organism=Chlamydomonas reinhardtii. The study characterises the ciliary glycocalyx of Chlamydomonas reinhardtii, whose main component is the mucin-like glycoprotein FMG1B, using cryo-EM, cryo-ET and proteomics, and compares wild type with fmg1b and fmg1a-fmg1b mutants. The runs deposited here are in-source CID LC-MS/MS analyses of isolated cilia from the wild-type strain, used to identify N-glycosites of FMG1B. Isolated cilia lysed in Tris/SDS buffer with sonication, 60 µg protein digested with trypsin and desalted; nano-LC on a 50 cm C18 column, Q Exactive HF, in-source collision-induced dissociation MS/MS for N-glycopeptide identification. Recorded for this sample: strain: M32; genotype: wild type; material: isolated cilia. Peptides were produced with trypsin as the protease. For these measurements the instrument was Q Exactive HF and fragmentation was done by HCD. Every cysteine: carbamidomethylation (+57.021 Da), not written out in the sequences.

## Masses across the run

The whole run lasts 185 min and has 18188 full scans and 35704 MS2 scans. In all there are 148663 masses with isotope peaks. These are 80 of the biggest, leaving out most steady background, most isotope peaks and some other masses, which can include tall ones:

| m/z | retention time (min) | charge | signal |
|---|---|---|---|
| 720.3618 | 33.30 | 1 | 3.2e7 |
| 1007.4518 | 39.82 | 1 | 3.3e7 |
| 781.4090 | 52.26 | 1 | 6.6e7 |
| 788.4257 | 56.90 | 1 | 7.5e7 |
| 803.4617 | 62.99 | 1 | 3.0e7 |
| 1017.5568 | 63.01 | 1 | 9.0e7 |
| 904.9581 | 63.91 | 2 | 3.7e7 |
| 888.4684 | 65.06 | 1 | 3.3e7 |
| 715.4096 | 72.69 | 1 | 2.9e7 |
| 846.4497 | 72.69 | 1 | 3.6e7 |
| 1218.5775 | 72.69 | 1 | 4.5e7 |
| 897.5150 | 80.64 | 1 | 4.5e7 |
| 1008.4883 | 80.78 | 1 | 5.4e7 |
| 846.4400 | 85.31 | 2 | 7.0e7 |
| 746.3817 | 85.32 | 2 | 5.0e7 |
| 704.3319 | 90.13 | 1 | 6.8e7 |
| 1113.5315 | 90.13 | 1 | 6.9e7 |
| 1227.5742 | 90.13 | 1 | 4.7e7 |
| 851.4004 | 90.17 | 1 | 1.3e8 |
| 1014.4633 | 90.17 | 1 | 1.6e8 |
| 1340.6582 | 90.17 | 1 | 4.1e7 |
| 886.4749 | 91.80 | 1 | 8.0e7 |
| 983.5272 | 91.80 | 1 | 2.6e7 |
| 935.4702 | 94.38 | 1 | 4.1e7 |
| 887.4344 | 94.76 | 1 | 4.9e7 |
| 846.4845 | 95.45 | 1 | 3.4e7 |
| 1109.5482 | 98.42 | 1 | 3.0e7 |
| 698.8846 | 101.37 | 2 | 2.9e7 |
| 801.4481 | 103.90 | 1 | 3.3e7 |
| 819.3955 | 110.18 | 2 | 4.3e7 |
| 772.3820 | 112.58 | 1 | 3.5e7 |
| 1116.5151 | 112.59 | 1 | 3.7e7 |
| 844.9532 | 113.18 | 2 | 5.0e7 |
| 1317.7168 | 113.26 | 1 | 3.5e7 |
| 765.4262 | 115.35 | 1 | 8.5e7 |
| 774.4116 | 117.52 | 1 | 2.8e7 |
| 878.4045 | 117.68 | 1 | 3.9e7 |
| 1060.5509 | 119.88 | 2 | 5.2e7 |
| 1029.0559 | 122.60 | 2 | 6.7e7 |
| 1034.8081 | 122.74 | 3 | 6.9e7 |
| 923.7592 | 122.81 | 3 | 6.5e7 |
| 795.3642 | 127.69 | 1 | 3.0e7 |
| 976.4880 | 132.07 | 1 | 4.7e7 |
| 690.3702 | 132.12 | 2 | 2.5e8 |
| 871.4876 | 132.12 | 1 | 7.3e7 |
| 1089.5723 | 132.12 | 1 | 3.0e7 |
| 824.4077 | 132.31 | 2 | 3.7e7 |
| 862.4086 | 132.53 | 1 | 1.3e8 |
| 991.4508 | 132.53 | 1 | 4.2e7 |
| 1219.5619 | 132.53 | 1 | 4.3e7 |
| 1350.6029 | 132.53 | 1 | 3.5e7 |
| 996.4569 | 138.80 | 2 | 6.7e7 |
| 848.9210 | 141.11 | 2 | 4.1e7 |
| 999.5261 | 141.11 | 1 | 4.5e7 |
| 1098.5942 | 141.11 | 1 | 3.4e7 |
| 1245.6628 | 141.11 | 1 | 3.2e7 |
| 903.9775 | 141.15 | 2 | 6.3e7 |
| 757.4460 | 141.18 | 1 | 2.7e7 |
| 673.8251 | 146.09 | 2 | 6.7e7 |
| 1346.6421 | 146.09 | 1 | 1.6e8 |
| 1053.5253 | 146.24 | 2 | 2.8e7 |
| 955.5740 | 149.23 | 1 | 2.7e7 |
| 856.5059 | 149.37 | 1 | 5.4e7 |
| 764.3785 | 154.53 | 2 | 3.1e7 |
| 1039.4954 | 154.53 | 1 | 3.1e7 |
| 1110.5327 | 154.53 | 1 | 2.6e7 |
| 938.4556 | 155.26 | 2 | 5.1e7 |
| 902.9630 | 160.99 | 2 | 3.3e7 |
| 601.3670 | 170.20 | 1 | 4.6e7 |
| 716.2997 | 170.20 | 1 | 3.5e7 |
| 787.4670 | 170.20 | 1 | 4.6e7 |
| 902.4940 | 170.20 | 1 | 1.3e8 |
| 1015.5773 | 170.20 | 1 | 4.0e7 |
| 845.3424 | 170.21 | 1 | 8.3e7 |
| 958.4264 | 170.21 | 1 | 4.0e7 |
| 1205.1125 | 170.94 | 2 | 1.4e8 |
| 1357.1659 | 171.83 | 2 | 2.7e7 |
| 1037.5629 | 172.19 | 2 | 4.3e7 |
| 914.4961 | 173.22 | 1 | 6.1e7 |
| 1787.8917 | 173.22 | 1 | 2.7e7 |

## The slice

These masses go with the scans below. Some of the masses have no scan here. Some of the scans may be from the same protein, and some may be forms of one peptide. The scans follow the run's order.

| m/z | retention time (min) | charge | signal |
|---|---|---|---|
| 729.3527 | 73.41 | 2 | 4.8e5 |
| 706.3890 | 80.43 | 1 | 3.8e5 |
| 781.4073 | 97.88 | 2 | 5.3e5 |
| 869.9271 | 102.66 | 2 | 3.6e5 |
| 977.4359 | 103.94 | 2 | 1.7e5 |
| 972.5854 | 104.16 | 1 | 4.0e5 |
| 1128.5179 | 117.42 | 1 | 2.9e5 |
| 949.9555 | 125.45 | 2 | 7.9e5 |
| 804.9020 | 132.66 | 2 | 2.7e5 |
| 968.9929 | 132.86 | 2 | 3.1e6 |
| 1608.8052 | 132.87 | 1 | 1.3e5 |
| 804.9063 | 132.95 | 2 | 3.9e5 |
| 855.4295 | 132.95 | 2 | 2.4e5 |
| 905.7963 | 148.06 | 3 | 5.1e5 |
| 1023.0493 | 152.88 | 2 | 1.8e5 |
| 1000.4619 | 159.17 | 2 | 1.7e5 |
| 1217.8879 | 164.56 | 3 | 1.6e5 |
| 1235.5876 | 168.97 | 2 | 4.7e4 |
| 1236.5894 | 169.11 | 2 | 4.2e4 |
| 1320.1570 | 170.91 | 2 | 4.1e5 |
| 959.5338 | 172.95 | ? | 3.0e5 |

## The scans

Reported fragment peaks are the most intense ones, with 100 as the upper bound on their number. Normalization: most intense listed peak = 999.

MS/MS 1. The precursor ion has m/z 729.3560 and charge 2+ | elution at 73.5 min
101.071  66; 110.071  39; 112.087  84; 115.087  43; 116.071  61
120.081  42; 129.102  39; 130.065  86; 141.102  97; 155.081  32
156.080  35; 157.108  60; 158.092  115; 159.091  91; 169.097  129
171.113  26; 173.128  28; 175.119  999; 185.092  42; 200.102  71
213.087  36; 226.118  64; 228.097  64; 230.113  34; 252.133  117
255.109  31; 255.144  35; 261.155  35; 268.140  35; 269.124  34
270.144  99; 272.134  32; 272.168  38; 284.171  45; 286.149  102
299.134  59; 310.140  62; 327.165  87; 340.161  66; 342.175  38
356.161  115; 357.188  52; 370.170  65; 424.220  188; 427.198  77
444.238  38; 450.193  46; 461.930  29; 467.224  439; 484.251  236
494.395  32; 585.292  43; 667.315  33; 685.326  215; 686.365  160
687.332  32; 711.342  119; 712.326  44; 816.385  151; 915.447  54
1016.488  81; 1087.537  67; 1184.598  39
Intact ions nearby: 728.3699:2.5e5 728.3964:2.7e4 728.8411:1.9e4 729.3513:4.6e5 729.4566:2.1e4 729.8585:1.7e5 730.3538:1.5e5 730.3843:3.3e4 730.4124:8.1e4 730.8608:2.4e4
Peptide: WSPATVSGSTPPDR (almost certain)
Source protein: Dynein alpha chain, flagellar outer arm (ODA11, Q39610)
Marked peaks: y(1) +R at 175.119 | y(4) +PPD at 484.251 | y(5) +T at 585.292 | y(8) +SGS at 816.385 | y(9) +V at 915.447 | y(10) +T at 1016.488 | y(11) +A at 1087.537 | y(12) +P at 1184.598 | y(1)-H2O at 157.108 | y(1)-NH3 at 158.092 | y(2)-H2O at 272.134 | y(3)-NH3 at 370.170 | y(4)-NH3 at 467.224 | y(7)-NH3 at 712.326 | b(7)-H2O at 711.342 | internal PA-CO at 141.102 | internal PA at 169.097 | internal SP at 185.092 | internal PD at 213.087 | internal PAT-H2O at 252.133 | internal PAT at 270.144 | internal PPD at 310.140 | Imm-R-NH3 at 112.087 | Imm-W at 159.091

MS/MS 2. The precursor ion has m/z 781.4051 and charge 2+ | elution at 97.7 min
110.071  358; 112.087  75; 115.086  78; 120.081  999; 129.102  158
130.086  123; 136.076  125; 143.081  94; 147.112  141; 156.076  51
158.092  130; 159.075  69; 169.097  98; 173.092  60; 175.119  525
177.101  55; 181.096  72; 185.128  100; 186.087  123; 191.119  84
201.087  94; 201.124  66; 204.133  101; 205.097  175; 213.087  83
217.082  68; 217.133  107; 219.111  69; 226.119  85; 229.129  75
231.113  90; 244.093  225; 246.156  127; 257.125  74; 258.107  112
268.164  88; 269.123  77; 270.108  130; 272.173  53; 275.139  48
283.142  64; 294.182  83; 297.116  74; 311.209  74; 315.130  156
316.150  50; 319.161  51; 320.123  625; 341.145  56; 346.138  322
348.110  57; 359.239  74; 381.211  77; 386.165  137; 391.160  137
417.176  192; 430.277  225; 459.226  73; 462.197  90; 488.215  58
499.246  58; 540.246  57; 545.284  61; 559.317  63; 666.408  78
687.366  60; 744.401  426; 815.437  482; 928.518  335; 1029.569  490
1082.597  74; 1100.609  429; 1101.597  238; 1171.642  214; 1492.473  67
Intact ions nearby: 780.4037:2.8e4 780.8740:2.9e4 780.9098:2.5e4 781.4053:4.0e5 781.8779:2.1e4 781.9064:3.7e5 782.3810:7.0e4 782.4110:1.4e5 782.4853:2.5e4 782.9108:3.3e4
Peptide: FGDAAATLAGQEAIAR (almost certain)
Source protein: Trichohyalin-plectin-homology domain-containing protein (CHLRE_02g073500v5, A0A2K3DZY8)
Marked peaks: y(1) +R at 175.119 | y(2) +A at 246.156 | y(3) +I at 359.239 | y(4) +A at 430.277 | y(5) +E at 559.317 | y(7) +GQ at 744.401 | y(8) +A at 815.437 | y(9) +L at 928.518 | y(10) +T at 1029.569 | y(11) +A at 1100.609 | y(12) +A at 1171.642 | b(2) +FG at 205.097 | b(3) +D at 320.123 | b(4) +A at 391.160 | b(5) +A at 462.197 | y(1)-NH3 at 158.092 | y(2)-NH3 at 229.129 | y(11)-H2O at 1082.597 | a(2) at 177.101 | internal AA-CO at 115.086 | internal AA at 143.081 | internal AT at 173.092 | internal LA at 185.128 | internal GQ at 186.087 | internal EA at 201.087 | internal GDA at 244.093 | internal AGQ at 257.125 | internal QE at 258.107 | internal GQE-H2O at 297.116 | internal GQE at 315.130 | internal AGQE at 386.165 | Imm-R-NH3 at 112.087 | Imm-F at 120.081

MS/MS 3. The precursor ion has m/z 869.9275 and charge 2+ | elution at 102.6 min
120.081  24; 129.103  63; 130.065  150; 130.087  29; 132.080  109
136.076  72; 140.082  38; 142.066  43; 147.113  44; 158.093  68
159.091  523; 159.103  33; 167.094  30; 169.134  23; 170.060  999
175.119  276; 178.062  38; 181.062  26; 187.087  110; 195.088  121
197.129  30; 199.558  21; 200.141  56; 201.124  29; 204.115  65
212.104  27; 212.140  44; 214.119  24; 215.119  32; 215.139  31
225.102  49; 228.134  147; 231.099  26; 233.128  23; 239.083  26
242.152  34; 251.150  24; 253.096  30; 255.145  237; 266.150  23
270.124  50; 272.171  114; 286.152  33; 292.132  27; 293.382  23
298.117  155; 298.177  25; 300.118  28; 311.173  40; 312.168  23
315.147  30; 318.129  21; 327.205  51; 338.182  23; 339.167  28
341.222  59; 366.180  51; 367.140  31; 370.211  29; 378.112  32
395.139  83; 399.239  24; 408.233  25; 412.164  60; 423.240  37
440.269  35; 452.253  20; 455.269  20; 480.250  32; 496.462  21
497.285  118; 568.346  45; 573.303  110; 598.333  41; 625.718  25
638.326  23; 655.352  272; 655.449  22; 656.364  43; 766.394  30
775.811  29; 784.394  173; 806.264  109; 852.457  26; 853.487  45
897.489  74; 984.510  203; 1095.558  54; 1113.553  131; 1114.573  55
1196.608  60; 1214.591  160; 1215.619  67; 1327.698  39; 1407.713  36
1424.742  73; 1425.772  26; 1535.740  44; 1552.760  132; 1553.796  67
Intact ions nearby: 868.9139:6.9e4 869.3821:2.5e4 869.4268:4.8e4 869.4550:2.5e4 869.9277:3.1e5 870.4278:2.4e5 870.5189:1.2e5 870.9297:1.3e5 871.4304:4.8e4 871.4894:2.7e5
Peptide: WQN[-17.0265]ITESIEGTGPAPR (more likely than not); or WQ[-17.0265]NITESIEGTGPAPR (less likely)
Source protein: Dynein alpha chain, flagellar outer arm (ODA11, Q39610), if the peptide is right
Marked peaks under the best match: y(1) +R at 175.119 | y(2) +P at 272.171 | y(4) +PA at 440.269 | y(5) +G at 497.285 | y(6) +T at 598.333 | y(7) +G at 655.352 | y(8) +E at 784.394 | y(9) +I at 897.489 | y(10) +S at 984.510 | y(11) +E at 1113.553 | y(12) +T at 1214.591 | y(13) +I at 1327.698 | y(15) +QN[-17.0265] at 1552.760 | b(2) +WQ at 315.147 | b(3) +N[-17.0265] at 412.164 | y(1)-NH3 at 158.093 | y(2)-NH3 at 255.145 | y(4)-NH3 at 423.240 | y(5)-NH3 at 480.250 | y(7)-NH3 at 638.326 | y(8)-H2O at 766.394 | y(11)-H2O at 1095.558 | y(12)-H2O at 1196.608 | y(15)-NH3 at 1535.740 | b(2)-NH3 at 298.117 | b(3)-NH3 at 395.139 | internal IT-H2O at 197.129 | internal SI at 201.124 | internal IT at 215.139 | internal TE at 231.099 | internal PAP at 266.150 | internal TES-H2O at 300.118 | internal TES at 318.129 | internal QN[-17.0265]I at 339.167 | Imm-W at 159.091

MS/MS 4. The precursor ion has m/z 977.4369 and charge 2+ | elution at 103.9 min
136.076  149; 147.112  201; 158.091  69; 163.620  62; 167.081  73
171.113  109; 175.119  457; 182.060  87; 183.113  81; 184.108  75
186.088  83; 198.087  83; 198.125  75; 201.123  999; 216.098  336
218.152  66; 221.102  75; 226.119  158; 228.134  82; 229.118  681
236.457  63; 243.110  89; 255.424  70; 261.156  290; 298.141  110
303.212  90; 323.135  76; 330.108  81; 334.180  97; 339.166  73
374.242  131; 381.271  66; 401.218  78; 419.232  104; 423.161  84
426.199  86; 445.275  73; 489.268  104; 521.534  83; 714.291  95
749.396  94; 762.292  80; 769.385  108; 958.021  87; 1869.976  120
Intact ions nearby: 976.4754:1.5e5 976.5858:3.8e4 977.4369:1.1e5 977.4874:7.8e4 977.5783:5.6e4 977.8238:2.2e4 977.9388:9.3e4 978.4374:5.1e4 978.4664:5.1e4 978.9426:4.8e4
Peptide: DLSQMYQDSHM[+15.9949]LDLNK (more likely than not); or DLSQM[+15.9949]YQDSHMLDLNK (less likely)
Source protein: Dynein alpha chain, flagellar outer arm (ODA11, Q39610)
Marked peaks under the best match: y(1) +K at 147.112 | y(2) +N at 261.156 | y(3) +L at 374.242 | y(4) +D at 489.268 | y(6) +M[+15.9949]L at 749.396 | b(2) +DL at 229.118 | b(3)-H2O at 298.141 | b(4)-H2O at 426.199 | a(2) at 201.123 | internal SQ-H2O at 198.087 | internal SQ at 216.098 | internal LN at 228.134 | Imm-Y at 136.076

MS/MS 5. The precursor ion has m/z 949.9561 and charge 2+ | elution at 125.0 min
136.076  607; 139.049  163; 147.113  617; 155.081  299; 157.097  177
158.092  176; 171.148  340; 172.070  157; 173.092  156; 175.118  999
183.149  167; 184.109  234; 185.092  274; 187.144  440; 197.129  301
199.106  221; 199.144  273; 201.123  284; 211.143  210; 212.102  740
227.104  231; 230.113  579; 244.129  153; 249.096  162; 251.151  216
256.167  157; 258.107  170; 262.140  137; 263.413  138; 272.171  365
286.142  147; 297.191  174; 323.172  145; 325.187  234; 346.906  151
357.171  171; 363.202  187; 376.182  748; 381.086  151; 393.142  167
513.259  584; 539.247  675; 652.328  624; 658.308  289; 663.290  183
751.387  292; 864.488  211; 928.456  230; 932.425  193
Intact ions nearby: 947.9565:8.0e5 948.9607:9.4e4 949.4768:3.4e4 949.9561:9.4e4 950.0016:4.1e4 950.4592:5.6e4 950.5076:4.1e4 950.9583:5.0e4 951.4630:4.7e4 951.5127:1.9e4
Peptide: GATICTMGNELVLYGGDK (highly likely)
Source protein: Dynein alpha chain, flagellar outer arm (ODA11, Q39610)
Marked peaks: y(1) +K at 147.113 | y(2) +D at 262.140 | y(4) +GG at 376.182 | y(5) +Y at 539.247 | y(6) +L at 652.328 | y(7) +V at 751.387 | y(8) +L at 864.488 | b(3) +GAT at 230.113 | y(2)-H2O at 244.129 | b(3)-H2O at 212.102 | b(4)-H2O at 325.187 | internal YGGD at 393.142 | Imm-Y at 136.076

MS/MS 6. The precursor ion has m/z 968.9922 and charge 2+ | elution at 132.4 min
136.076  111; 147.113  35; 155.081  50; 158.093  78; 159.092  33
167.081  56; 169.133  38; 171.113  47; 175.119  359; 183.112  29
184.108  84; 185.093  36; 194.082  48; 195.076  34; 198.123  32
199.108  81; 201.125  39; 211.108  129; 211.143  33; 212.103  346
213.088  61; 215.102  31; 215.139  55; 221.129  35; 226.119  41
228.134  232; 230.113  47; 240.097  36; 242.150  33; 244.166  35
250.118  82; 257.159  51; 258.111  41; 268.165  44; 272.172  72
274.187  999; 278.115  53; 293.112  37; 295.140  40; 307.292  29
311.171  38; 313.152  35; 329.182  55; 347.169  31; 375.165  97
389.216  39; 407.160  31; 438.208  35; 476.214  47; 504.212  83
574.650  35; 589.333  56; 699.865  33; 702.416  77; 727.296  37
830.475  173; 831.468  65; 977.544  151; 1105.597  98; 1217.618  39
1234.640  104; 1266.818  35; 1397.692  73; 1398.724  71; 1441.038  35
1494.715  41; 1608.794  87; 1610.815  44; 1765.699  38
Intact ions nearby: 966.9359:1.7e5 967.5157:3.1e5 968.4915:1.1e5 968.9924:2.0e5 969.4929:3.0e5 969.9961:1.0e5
Peptide: VQTPNYEQFGALTVDVR (almost certain)
Source protein: Dynein alpha chain, flagellar outer arm (ODA11, Q39610)
Marked peaks: y(1) +R at 175.119 | y(2) +V at 274.187 | y(3) +D at 389.216 | y(5) +TV at 589.333 | y(6) +L at 702.416 | y(8) +GA at 830.475 | y(9) +F at 977.544 | y(10) +Q at 1105.597 | y(11) +E at 1234.640 | y(12) +Y at 1397.692 | y(14) +PN at 1608.794 | b(2) +VQ at 228.134 | b(3) +T at 329.182 | y(1)-NH3 at 158.093 | y(2)-NH3 at 257.159 | y(11)-NH3 at 1217.618 | y(13)-NH3 at 1494.715 | b(2)-NH3 at 211.108 | b(3)-H2O at 311.171 | internal TP-CO at 171.113 | internal TV-H2O at 183.112 | internal PN-CO at 184.108 | internal TP at 199.108 | internal TV at 201.125 | internal PN at 212.103 | internal VD at 215.102 | internal LT at 215.139 | internal QT at 230.113 | internal EQ-H2O at 240.097 | internal GAL at 242.150 | internal NY-CO at 250.118 | internal EQ at 258.111 | internal NY at 278.115 | internal YE at 293.112 | internal TPN-H2O at 295.140 | internal TPN at 313.152 | internal PNY at 375.165 | internal TPNY at 476.214 | Imm-Y at 136.076

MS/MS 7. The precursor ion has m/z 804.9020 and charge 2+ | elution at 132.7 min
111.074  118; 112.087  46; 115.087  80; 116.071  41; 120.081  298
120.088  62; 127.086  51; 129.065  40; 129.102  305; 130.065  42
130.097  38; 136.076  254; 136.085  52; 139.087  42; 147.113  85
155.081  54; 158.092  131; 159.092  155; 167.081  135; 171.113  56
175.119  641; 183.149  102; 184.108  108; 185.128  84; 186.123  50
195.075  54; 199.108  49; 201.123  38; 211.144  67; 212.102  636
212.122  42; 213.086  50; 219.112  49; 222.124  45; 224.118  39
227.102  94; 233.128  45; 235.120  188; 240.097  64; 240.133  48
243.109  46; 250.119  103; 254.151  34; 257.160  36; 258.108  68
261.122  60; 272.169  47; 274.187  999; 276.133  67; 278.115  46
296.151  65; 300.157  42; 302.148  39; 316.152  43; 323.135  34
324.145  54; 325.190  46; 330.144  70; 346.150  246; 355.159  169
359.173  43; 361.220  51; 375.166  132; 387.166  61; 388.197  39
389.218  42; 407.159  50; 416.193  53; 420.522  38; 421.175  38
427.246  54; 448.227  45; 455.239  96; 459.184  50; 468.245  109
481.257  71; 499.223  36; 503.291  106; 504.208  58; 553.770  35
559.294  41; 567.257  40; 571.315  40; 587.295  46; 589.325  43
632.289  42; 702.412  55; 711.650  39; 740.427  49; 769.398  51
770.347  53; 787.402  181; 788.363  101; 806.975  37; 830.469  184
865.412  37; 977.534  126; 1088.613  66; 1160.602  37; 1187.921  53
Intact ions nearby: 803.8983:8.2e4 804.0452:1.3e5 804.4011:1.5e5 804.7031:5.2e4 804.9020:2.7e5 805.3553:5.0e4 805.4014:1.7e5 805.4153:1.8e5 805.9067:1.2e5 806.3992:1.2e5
Against scan 6, this peptide measures about 328.18 Da lighter. Recurring here: scan 6's y(1), y(2), y(3), y(5), y(6), y(8) and y(9).
Peptide: PNYEQFGALTVDVR (almost certain)
Source protein: Dynein alpha chain, flagellar outer arm (ODA11, Q39610)
Marked peaks: y(1) +R at 175.119 | y(2) +V at 274.187 | y(3) +D at 389.218 | y(5) +TV at 589.325 | y(6) +L at 702.412 | y(8) +GA at 830.469 | y(9) +F at 977.534 | b(2) +PN at 212.102 | b(3) +Y at 375.166 | b(4) +E at 504.208 | y(1)-NH3 at 158.092 | y(2)-NH3 at 257.160 | y(5)-H2O at 571.315 | b(2)-NH3 at 195.075 | a(2) at 184.108 | internal GA at 129.065 | internal AL at 185.128 | internal TV at 201.123 | internal EQ-H2O at 240.097 | internal NY-CO at 250.119 | internal EQ at 258.108 | internal QF at 276.133 | internal NY at 278.115 | Imm-R-NH3 at 112.087 | Imm-F at 120.081 | Imm-Y at 136.076

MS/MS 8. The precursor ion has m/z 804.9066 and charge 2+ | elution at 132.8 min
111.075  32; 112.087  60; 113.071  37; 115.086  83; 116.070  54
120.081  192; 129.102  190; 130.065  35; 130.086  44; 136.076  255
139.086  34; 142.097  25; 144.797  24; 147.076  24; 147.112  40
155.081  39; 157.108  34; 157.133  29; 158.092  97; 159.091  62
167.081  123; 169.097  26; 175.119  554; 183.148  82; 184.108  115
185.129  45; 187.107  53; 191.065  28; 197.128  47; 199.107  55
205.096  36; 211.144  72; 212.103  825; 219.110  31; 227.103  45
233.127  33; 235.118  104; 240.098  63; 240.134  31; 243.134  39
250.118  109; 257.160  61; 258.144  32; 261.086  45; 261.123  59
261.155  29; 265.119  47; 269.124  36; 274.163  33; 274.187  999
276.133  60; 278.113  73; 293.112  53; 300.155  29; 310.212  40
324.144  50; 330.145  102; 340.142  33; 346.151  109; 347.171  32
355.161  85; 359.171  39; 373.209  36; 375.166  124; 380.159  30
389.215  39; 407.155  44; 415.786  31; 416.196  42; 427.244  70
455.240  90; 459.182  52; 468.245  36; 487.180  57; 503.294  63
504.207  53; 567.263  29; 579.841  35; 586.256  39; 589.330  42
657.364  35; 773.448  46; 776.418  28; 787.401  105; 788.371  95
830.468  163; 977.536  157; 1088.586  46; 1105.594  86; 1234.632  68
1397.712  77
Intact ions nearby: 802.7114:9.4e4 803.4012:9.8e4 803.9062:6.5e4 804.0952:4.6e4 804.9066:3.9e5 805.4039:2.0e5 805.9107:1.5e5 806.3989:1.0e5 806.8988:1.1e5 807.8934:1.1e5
Same precursor as scan 7 and at about the same time. Shared peaks include that scan's b(3), b(4), y(1), y(2), y(3), y(5), y(8) and y(9).
Peptide: PNYEQFGALTVDVR (almost certain)
Source protein: Dynein alpha chain, flagellar outer arm (ODA11, Q39610)
Marked peaks: y(1) +R at 175.119 | y(2) +V at 274.187 | y(3) +D at 389.215 | y(5) +TV at 589.330 | y(7) +AL at 773.448 | y(8) +G at 830.468 | y(9) +F at 977.536 | y(10) +Q at 1105.594 | y(11) +E at 1234.632 | y(12) +Y at 1397.712 | b(2) +PN at 212.103 | b(3) +Y at 375.166 | b(4) +E at 504.207 | y(1)-H2O at 157.108 | y(1)-NH3 at 158.092 | y(2)-NH3 at 257.160 | y(10)-NH3 at 1088.586 | b(4)-NH3 at 487.180 | a(2) at 184.108 | a(3) at 347.171 | internal AL-CO at 157.133 | internal AL at 185.129 | internal FG at 205.096 | internal NY-CO at 250.118 | internal YE-CO at 265.119 | internal QF at 276.133 | internal NY at 278.113 | internal YE at 293.112 | internal NYE at 407.155 | Imm-R-NH3 at 112.087 | Imm-F at 120.081 | Imm-Y at 136.076

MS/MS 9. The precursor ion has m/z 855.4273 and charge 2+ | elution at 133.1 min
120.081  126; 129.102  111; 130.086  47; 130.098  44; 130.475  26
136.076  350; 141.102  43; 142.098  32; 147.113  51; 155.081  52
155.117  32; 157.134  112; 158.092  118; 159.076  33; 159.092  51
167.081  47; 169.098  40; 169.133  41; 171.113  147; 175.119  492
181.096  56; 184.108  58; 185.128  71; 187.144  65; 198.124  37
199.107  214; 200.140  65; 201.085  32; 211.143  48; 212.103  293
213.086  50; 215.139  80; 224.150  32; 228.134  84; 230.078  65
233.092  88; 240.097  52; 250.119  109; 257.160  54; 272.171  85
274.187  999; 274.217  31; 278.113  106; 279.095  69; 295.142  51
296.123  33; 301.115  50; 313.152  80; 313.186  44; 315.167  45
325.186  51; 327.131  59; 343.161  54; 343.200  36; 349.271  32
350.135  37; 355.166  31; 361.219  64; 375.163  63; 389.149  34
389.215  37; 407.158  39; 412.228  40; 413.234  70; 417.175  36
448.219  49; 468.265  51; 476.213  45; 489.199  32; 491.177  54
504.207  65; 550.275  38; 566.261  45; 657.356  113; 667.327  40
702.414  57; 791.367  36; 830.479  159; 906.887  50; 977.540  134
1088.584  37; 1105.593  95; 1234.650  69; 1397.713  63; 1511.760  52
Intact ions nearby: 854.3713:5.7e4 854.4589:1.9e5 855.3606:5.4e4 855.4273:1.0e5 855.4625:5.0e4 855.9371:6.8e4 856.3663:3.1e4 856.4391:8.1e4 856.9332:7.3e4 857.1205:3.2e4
Relative to scan 8, the neutral mass is about 101.04 Da heavier. The two peak together, so the shorter may have broken off the longer in the ion source. The peaks in common include that scan's y(1), y(2), y(3), y(8), y(9), y(10), y(11) and y(12). Shifted by that mass: that scan's b(2) to 313.152 (b(3) here), b(3) to 476.213 (b(4) here).
Peptide: TPNYEQFGALTVDVR (almost certain)
Source protein: Dynein alpha chain, flagellar outer arm (ODA11, Q39610)
Marked peaks: y(1) +R at 175.119 | y(2) +V at 274.187 | y(3) +D at 389.215 | y(6) +LTV at 702.414 | y(8) +GA at 830.479 | y(9) +F at 977.540 | y(10) +Q at 1105.593 | y(11) +E at 1234.650 | y(12) +Y at 1397.713 | y(13) +N at 1511.760 | b(2) +TP at 199.107 | b(3) +N at 313.152 | b(4) +Y at 476.213 | y(1)-NH3 at 158.092 | y(2)-NH3 at 257.160 | y(10)-NH3 at 1088.584 | b(2)-H2O at 181.096 | b(3)-H2O at 295.142 | b(3)-NH3 at 296.123 | a(2) at 171.113 | a(4) at 448.219 | internal AL-CO at 157.134 | internal PN-CO at 184.108 | internal AL at 185.128 | internal LT-CO at 187.144 | internal PN at 212.103 | internal LT at 215.139 | internal NY-CO at 250.119 | internal NY at 278.113 | internal GALT at 343.200 | internal PNY at 375.163 | internal NYE at 407.158 | internal PNYE at 504.207 | Imm-F at 120.081 | Imm-Y at 136.076

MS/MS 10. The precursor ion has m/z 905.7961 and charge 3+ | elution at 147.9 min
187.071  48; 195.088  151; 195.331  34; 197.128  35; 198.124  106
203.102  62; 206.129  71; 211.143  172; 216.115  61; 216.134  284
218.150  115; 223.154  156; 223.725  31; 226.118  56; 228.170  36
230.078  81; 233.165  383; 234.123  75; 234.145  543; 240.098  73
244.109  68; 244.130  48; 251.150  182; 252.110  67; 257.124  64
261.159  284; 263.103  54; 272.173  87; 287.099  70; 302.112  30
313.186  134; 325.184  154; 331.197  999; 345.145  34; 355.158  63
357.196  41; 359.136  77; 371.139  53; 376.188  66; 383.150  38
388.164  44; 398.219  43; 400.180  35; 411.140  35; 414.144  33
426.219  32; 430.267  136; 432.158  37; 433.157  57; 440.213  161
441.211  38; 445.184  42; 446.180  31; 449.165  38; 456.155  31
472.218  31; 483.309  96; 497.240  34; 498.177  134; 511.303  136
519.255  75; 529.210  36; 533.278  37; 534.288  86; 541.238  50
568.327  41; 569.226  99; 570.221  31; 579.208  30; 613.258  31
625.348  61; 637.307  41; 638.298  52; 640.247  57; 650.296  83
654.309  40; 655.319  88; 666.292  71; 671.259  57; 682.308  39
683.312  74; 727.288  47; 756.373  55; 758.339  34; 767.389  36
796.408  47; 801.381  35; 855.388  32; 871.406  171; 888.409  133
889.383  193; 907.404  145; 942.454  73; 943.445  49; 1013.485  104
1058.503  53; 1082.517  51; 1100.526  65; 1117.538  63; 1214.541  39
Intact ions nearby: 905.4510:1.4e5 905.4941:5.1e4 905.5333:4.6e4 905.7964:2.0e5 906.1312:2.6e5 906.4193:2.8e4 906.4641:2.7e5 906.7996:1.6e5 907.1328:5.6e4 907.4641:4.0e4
Peptide: LFLHGGMDAASKPLNDGWLFDVPSK (almost certain)
Source protein: Dynein alpha chain, flagellar outer arm (ODA11, Q39610)
Marked peaks: y(2) +SK at 234.145 | y(3) +P at 331.197 | y(4) +V at 430.267 | b(2) +LF at 261.159 | b(4) +LH at 511.303 | b(5) +G at 568.327 | b(6) +G at 625.348 | b(7) +M at 756.373 | b(8) +D at 871.406 | b(9) +A at 942.454 | b(10) +A at 1013.485 | b(11) +S at 1100.526 | y(2)-H2O at 216.134 | y(3)-H2O at 313.186 | b(11)-H2O at 1082.517 | a(2) at 233.165 | a(4) at 483.309 | internal HGG at 252.110 | internal NDG at 287.099 | internal PLN at 325.184 | internal DGW at 359.136 | internal LFD at 376.188 | internal HGGM at 383.150 | internal FLH at 398.219 | internal LNDG at 400.180 | internal PLND at 440.213 | internal DGWL at 472.218 | internal PLNDGW at 683.312

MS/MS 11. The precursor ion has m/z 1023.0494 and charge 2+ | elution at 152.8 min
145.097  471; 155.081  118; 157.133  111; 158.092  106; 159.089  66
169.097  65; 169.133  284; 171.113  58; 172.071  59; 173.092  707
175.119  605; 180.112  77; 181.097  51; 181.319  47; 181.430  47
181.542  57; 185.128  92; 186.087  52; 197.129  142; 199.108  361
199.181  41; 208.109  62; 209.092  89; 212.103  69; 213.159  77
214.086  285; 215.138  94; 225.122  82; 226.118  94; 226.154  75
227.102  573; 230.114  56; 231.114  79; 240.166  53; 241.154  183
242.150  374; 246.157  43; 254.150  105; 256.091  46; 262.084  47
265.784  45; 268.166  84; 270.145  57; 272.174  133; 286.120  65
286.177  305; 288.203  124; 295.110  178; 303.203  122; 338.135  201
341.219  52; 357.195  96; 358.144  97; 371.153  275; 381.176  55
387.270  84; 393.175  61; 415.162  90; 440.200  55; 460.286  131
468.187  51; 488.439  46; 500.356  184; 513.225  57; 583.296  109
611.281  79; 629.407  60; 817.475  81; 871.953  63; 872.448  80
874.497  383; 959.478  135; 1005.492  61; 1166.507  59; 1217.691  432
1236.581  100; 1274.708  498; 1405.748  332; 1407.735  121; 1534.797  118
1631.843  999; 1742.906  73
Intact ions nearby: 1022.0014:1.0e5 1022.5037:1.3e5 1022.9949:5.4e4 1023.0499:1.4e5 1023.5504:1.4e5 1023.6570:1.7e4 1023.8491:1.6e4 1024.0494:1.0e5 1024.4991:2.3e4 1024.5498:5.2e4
Peptide: TAIQPEMGPVFGSTELVIR (almost certain)
Source protein: Dynein alpha chain, flagellar outer arm (ODA11, Q39610)
Marked peaks: y(1) +R at 175.119 | y(2) +I at 288.203 | y(3) +V at 387.270 | y(4) +L at 500.356 | y(7) +STE at 817.475 | y(8) +G at 874.497 | y(11) +PVF at 1217.691 | y(12) +G at 1274.708 | y(13) +M at 1405.748 | y(14) +E at 1534.797 | y(15) +P at 1631.843 | b(2) +TA at 173.092 | b(3) +I at 286.177 | y(1)-NH3 at 158.092 | b(2)-H2O at 155.081 | b(3)-H2O at 268.166 | a(2) at 145.097 | internal AI-CO at 157.133 | internal PV-CO at 169.133 | internal AI at 185.128 | internal PV at 197.129 | internal PE-CO at 199.108 | internal PE-H2O at 209.092 | internal LV at 213.159 | internal QP at 226.118 | internal PE at 227.102 | internal IQ at 242.150 | internal GPV at 254.150 | internal MGP at 286.120 | internal PEM at 358.144 | internal FGST at 393.175 | internal PEMG at 415.162 | internal PEMGPV at 611.281

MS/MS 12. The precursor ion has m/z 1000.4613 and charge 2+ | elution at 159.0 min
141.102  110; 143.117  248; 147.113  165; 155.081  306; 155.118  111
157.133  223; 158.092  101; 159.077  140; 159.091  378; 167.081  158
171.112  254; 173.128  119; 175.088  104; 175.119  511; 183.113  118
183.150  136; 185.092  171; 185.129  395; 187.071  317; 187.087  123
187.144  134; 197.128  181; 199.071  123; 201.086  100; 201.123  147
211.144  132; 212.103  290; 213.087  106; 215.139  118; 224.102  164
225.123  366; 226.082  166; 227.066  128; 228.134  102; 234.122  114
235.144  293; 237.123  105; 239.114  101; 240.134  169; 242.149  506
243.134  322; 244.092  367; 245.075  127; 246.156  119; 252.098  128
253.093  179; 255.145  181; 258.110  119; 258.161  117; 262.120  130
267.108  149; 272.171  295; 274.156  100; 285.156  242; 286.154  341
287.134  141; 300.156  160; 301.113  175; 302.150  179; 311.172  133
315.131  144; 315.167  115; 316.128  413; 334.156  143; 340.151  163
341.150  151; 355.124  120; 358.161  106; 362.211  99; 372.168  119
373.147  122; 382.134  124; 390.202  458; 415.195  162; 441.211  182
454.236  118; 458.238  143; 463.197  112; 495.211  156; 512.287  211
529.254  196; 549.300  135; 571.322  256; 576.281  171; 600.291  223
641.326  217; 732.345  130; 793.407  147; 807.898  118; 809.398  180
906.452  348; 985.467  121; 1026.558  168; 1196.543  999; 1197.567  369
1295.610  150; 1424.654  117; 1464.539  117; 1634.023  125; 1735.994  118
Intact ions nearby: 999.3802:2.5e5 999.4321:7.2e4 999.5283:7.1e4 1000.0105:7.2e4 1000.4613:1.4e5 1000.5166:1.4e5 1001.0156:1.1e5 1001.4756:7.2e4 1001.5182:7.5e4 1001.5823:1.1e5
Peptide: [+42.0106]-SIFWEVPNAQGEAPCPR (highly likely)
Source protein: Dynein alpha chain, flagellar outer arm (ODA11, Q39610)
Marked peaks: y(1) +R at 175.119 | y(2) +P at 272.171 | y(4) +PC at 529.254 | y(5) +A at 600.291 | y(11) at 1196.543 | y(12) +V at 1295.610 | y(13) +E at 1424.654 | b(2) +[+42.0106]-SI at 243.134 | b(3) +F at 390.202 | b(4) +W at 576.281 | y(1)-NH3 at 158.092 | y(2)-NH3 at 255.145 | b(2)-H2O at 225.123 | b(10)-NH3 at 1197.567 | a(2) at 215.139 | a(3) at 362.211 | internal GEA at 258.110 | internal VPN at 311.172 | internal QGE at 315.131 | internal WEV at 415.195 | internal FWE at 463.197 | Imm-W at 159.091

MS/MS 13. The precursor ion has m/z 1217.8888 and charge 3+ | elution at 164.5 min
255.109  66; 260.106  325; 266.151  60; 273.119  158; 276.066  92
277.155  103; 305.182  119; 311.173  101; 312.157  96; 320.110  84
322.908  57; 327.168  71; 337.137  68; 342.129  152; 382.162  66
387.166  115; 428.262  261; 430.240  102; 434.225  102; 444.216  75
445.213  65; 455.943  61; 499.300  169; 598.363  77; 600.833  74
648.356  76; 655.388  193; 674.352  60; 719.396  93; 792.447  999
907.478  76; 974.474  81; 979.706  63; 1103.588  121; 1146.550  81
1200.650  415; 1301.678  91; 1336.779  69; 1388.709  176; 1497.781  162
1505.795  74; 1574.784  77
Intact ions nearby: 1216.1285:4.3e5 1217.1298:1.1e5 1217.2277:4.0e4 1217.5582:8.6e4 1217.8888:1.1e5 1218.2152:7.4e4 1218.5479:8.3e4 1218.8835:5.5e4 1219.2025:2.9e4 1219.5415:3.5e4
Peptide: GMMQYLNTVEVMDCGSQMWSTPPVDHGVAPVGR at M+2 (more likely than not); or GMMQYLN[+0.9840]TVEVMDCGSQMWSTPPVDHGVAPVGR at M+1 (less likely)
Source protein: a variant or close relative of Dynein alpha chain, flagellar outer arm (ODA11, Q39610)
Marked peaks under the best match: y(4) at 428.262 | y(5) +A at 499.300 | y(6) +V at 598.363 | y(7) +G at 655.388 | y(8) +H at 792.447 | y(9) +D at 907.478 | y(11) +PV at 1103.588 | y(12) +P at 1200.650 | y(12)++ at 600.833 | y(13) +T at 1301.678 | y(14) +S at 1388.709 | y(15) +W at 1574.784 | b(3) +GMM at 320.110 | internal GSQ-H2O at 255.109 | internal MQ at 260.106 | internal GSQ at 273.119 | internal DC at 276.066 | internal YL at 277.155 | internal PVD at 312.157

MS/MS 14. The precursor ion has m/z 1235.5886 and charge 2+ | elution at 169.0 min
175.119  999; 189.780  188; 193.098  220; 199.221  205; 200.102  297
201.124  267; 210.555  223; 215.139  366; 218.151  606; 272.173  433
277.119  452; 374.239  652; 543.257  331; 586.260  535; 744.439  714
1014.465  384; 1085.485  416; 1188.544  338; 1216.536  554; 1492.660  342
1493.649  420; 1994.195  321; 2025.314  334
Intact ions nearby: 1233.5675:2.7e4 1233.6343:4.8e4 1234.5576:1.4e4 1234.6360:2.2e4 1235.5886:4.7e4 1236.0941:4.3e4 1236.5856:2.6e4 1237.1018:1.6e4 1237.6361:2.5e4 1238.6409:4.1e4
Peptide: RGEAGDEWLAMFEYEQALGVAK (highly likely)
Source protein: Trichohyalin-plectin-homology domain-containing protein (CHLRE_02g073500v5, A0A2K3DZY8)
Marked peaks: y(2) +AK at 218.151 | y(4) +GV at 374.239 | b(6) at 586.260 | b(9) +EWL at 1014.465 | b(10) +A at 1085.485 | b(11) +M at 1216.536 | b(13) +FE at 1492.660 | y(2)-NH3 at 201.124 | a(11) at 1188.544

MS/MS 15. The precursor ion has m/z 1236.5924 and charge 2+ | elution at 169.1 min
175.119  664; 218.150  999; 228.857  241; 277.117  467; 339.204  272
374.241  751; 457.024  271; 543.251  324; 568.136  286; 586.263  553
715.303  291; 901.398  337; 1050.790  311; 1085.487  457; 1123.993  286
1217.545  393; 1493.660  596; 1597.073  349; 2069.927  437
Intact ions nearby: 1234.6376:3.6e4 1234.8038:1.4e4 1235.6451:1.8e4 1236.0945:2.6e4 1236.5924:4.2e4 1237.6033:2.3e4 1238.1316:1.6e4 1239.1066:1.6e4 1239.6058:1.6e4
Peptide: RGEAGDEWLAMFEYEQALGVAK at M+2 (about even)
Source protein: Trichohyalin-plectin-homology domain-containing protein (CHLRE_02g073500v5, A0A2K3DZY8), if the peptide is right
Marked peaks: y(2) +AK at 218.150 | y(4) +GV at 374.241 | b(6) at 586.263 | b(7) +E at 715.303 | b(10) +WLA at 1085.487

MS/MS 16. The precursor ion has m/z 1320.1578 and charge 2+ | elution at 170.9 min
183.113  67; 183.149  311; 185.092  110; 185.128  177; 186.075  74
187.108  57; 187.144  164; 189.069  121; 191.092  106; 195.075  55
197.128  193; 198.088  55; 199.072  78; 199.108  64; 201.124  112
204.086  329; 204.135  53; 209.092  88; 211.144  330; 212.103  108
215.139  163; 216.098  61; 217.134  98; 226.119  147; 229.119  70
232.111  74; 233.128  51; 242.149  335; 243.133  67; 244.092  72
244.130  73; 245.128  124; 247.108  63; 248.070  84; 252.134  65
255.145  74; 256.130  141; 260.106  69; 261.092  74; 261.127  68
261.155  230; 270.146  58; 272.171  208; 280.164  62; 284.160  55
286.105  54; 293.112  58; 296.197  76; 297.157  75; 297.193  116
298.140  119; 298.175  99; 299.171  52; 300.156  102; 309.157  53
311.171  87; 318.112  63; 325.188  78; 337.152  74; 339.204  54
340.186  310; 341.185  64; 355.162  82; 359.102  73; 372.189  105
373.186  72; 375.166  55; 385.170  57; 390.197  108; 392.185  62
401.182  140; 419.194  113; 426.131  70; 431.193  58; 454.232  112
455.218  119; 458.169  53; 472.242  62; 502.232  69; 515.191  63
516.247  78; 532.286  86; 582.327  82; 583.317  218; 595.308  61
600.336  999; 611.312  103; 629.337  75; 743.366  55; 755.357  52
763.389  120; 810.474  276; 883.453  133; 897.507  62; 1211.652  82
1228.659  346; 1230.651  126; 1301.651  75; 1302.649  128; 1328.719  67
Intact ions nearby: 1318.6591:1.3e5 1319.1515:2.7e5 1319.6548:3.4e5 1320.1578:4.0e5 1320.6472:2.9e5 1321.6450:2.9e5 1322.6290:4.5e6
Peptide: ALGMESCVGIEYVPFSSPLPLENK at M+2 (highly likely)
Source protein: a variant or close relative of Dynein alpha chain, flagellar outer arm (ODA11, Q39610)
Marked peaks: y(2) +NK at 261.155 | y(3) +E at 390.197 | y(5) +PL at 600.336 | y(7) +PL at 810.474 | y(8) +S at 897.507 | y(11) +PFS at 1228.659 | b(2) +AL at 185.128 | b(3) +G at 242.149 | b(4) +M at 373.186 | b(5) +E at 502.232 | y(2)-NH3 at 244.130 | y(3)-H2O at 372.189 | y(5)-H2O at 582.327 | internal SPL-H2O at 280.164 | internal SPL at 298.175 | internal GIE at 300.156 | internal GME at 318.112 | internal PLE at 340.186 | internal PFSS at 419.194 | internal LGME at 431.193 | internal PLEN at 454.232 | internal PFSSP at 516.247

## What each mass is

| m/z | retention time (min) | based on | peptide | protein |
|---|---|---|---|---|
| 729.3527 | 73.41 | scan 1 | WSPATVSGSTPPDR | ODA11 |
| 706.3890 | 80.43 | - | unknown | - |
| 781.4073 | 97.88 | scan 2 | FGDAAATLAGQEAIAR | Trichohyalin-plectin-homology domain-containing protein (A0A2K3DZY8) |
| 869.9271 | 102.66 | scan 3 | WQN[-17.0265]ITESIEGTGPAPR (uncertain) | ODA11, if the peptide is right |
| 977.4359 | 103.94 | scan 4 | DLSQMYQDSHM[+15.9949]LDLNK (site uncertain) | ODA11 |
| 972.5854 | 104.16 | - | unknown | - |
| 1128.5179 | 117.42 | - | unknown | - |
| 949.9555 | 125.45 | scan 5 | GATICTMGNELVLYGGDK | ODA11 |
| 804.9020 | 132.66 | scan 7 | PNYEQFGALTVDVR | ODA11 |
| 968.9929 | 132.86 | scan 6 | VQTPNYEQFGALTVDVR | ODA11 |
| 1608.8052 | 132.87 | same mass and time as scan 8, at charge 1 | PNYEQFGALTVDVR | ODA11 |
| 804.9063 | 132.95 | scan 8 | PNYEQFGALTVDVR | ODA11 |
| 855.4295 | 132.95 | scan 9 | TPNYEQFGALTVDVR | ODA11 |
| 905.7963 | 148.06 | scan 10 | LFLHGGMDAASKPLNDGWLFDVPSK | ODA11 |
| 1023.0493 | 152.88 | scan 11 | TAIQPEMGPVFGSTELVIR | ODA11 |
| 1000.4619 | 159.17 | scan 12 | [+42.0106]-SIFWEVPNAQGEAPCPR | ODA11 |
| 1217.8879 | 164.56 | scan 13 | GMMQYLNTVEVMDCGSQMWSTPPVDHGVAPVGR at M+2 (uncertain) | a variant or close relative of ODA11 |
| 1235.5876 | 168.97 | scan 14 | RGEAGDEWLAMFEYEQALGVAK | Trichohyalin-plectin-homology domain-containing protein (A0A2K3DZY8) |
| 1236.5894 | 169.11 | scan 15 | RGEAGDEWLAMFEYEQALGVAK at M+2 (uncertain) | Trichohyalin-plectin-homology domain-containing protein (A0A2K3DZY8), if the peptide is right |
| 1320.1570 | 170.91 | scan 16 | ALGMESCVGIEYVPFSSPLPLENK at M+2 | a variant or close relative of ODA11 |
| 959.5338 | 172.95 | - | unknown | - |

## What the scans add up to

- Scans 1, 4, 5, 6, 7, 8, 9, 10, 11, 12, 13 and 16: 11 peptides of Dynein alpha chain, flagellar outer arm (ODA11, Q39610) or of its close relatives. Scan 3 may belong here too.
- Scans 2 and 14: 2 peptides of Trichohyalin-plectin-homology domain-containing protein (CHLRE_02g073500v5, A0A2K3DZY8). These scans cover residues 73-88 and 135-156 of its 502 residues. Scan 15 may belong here too.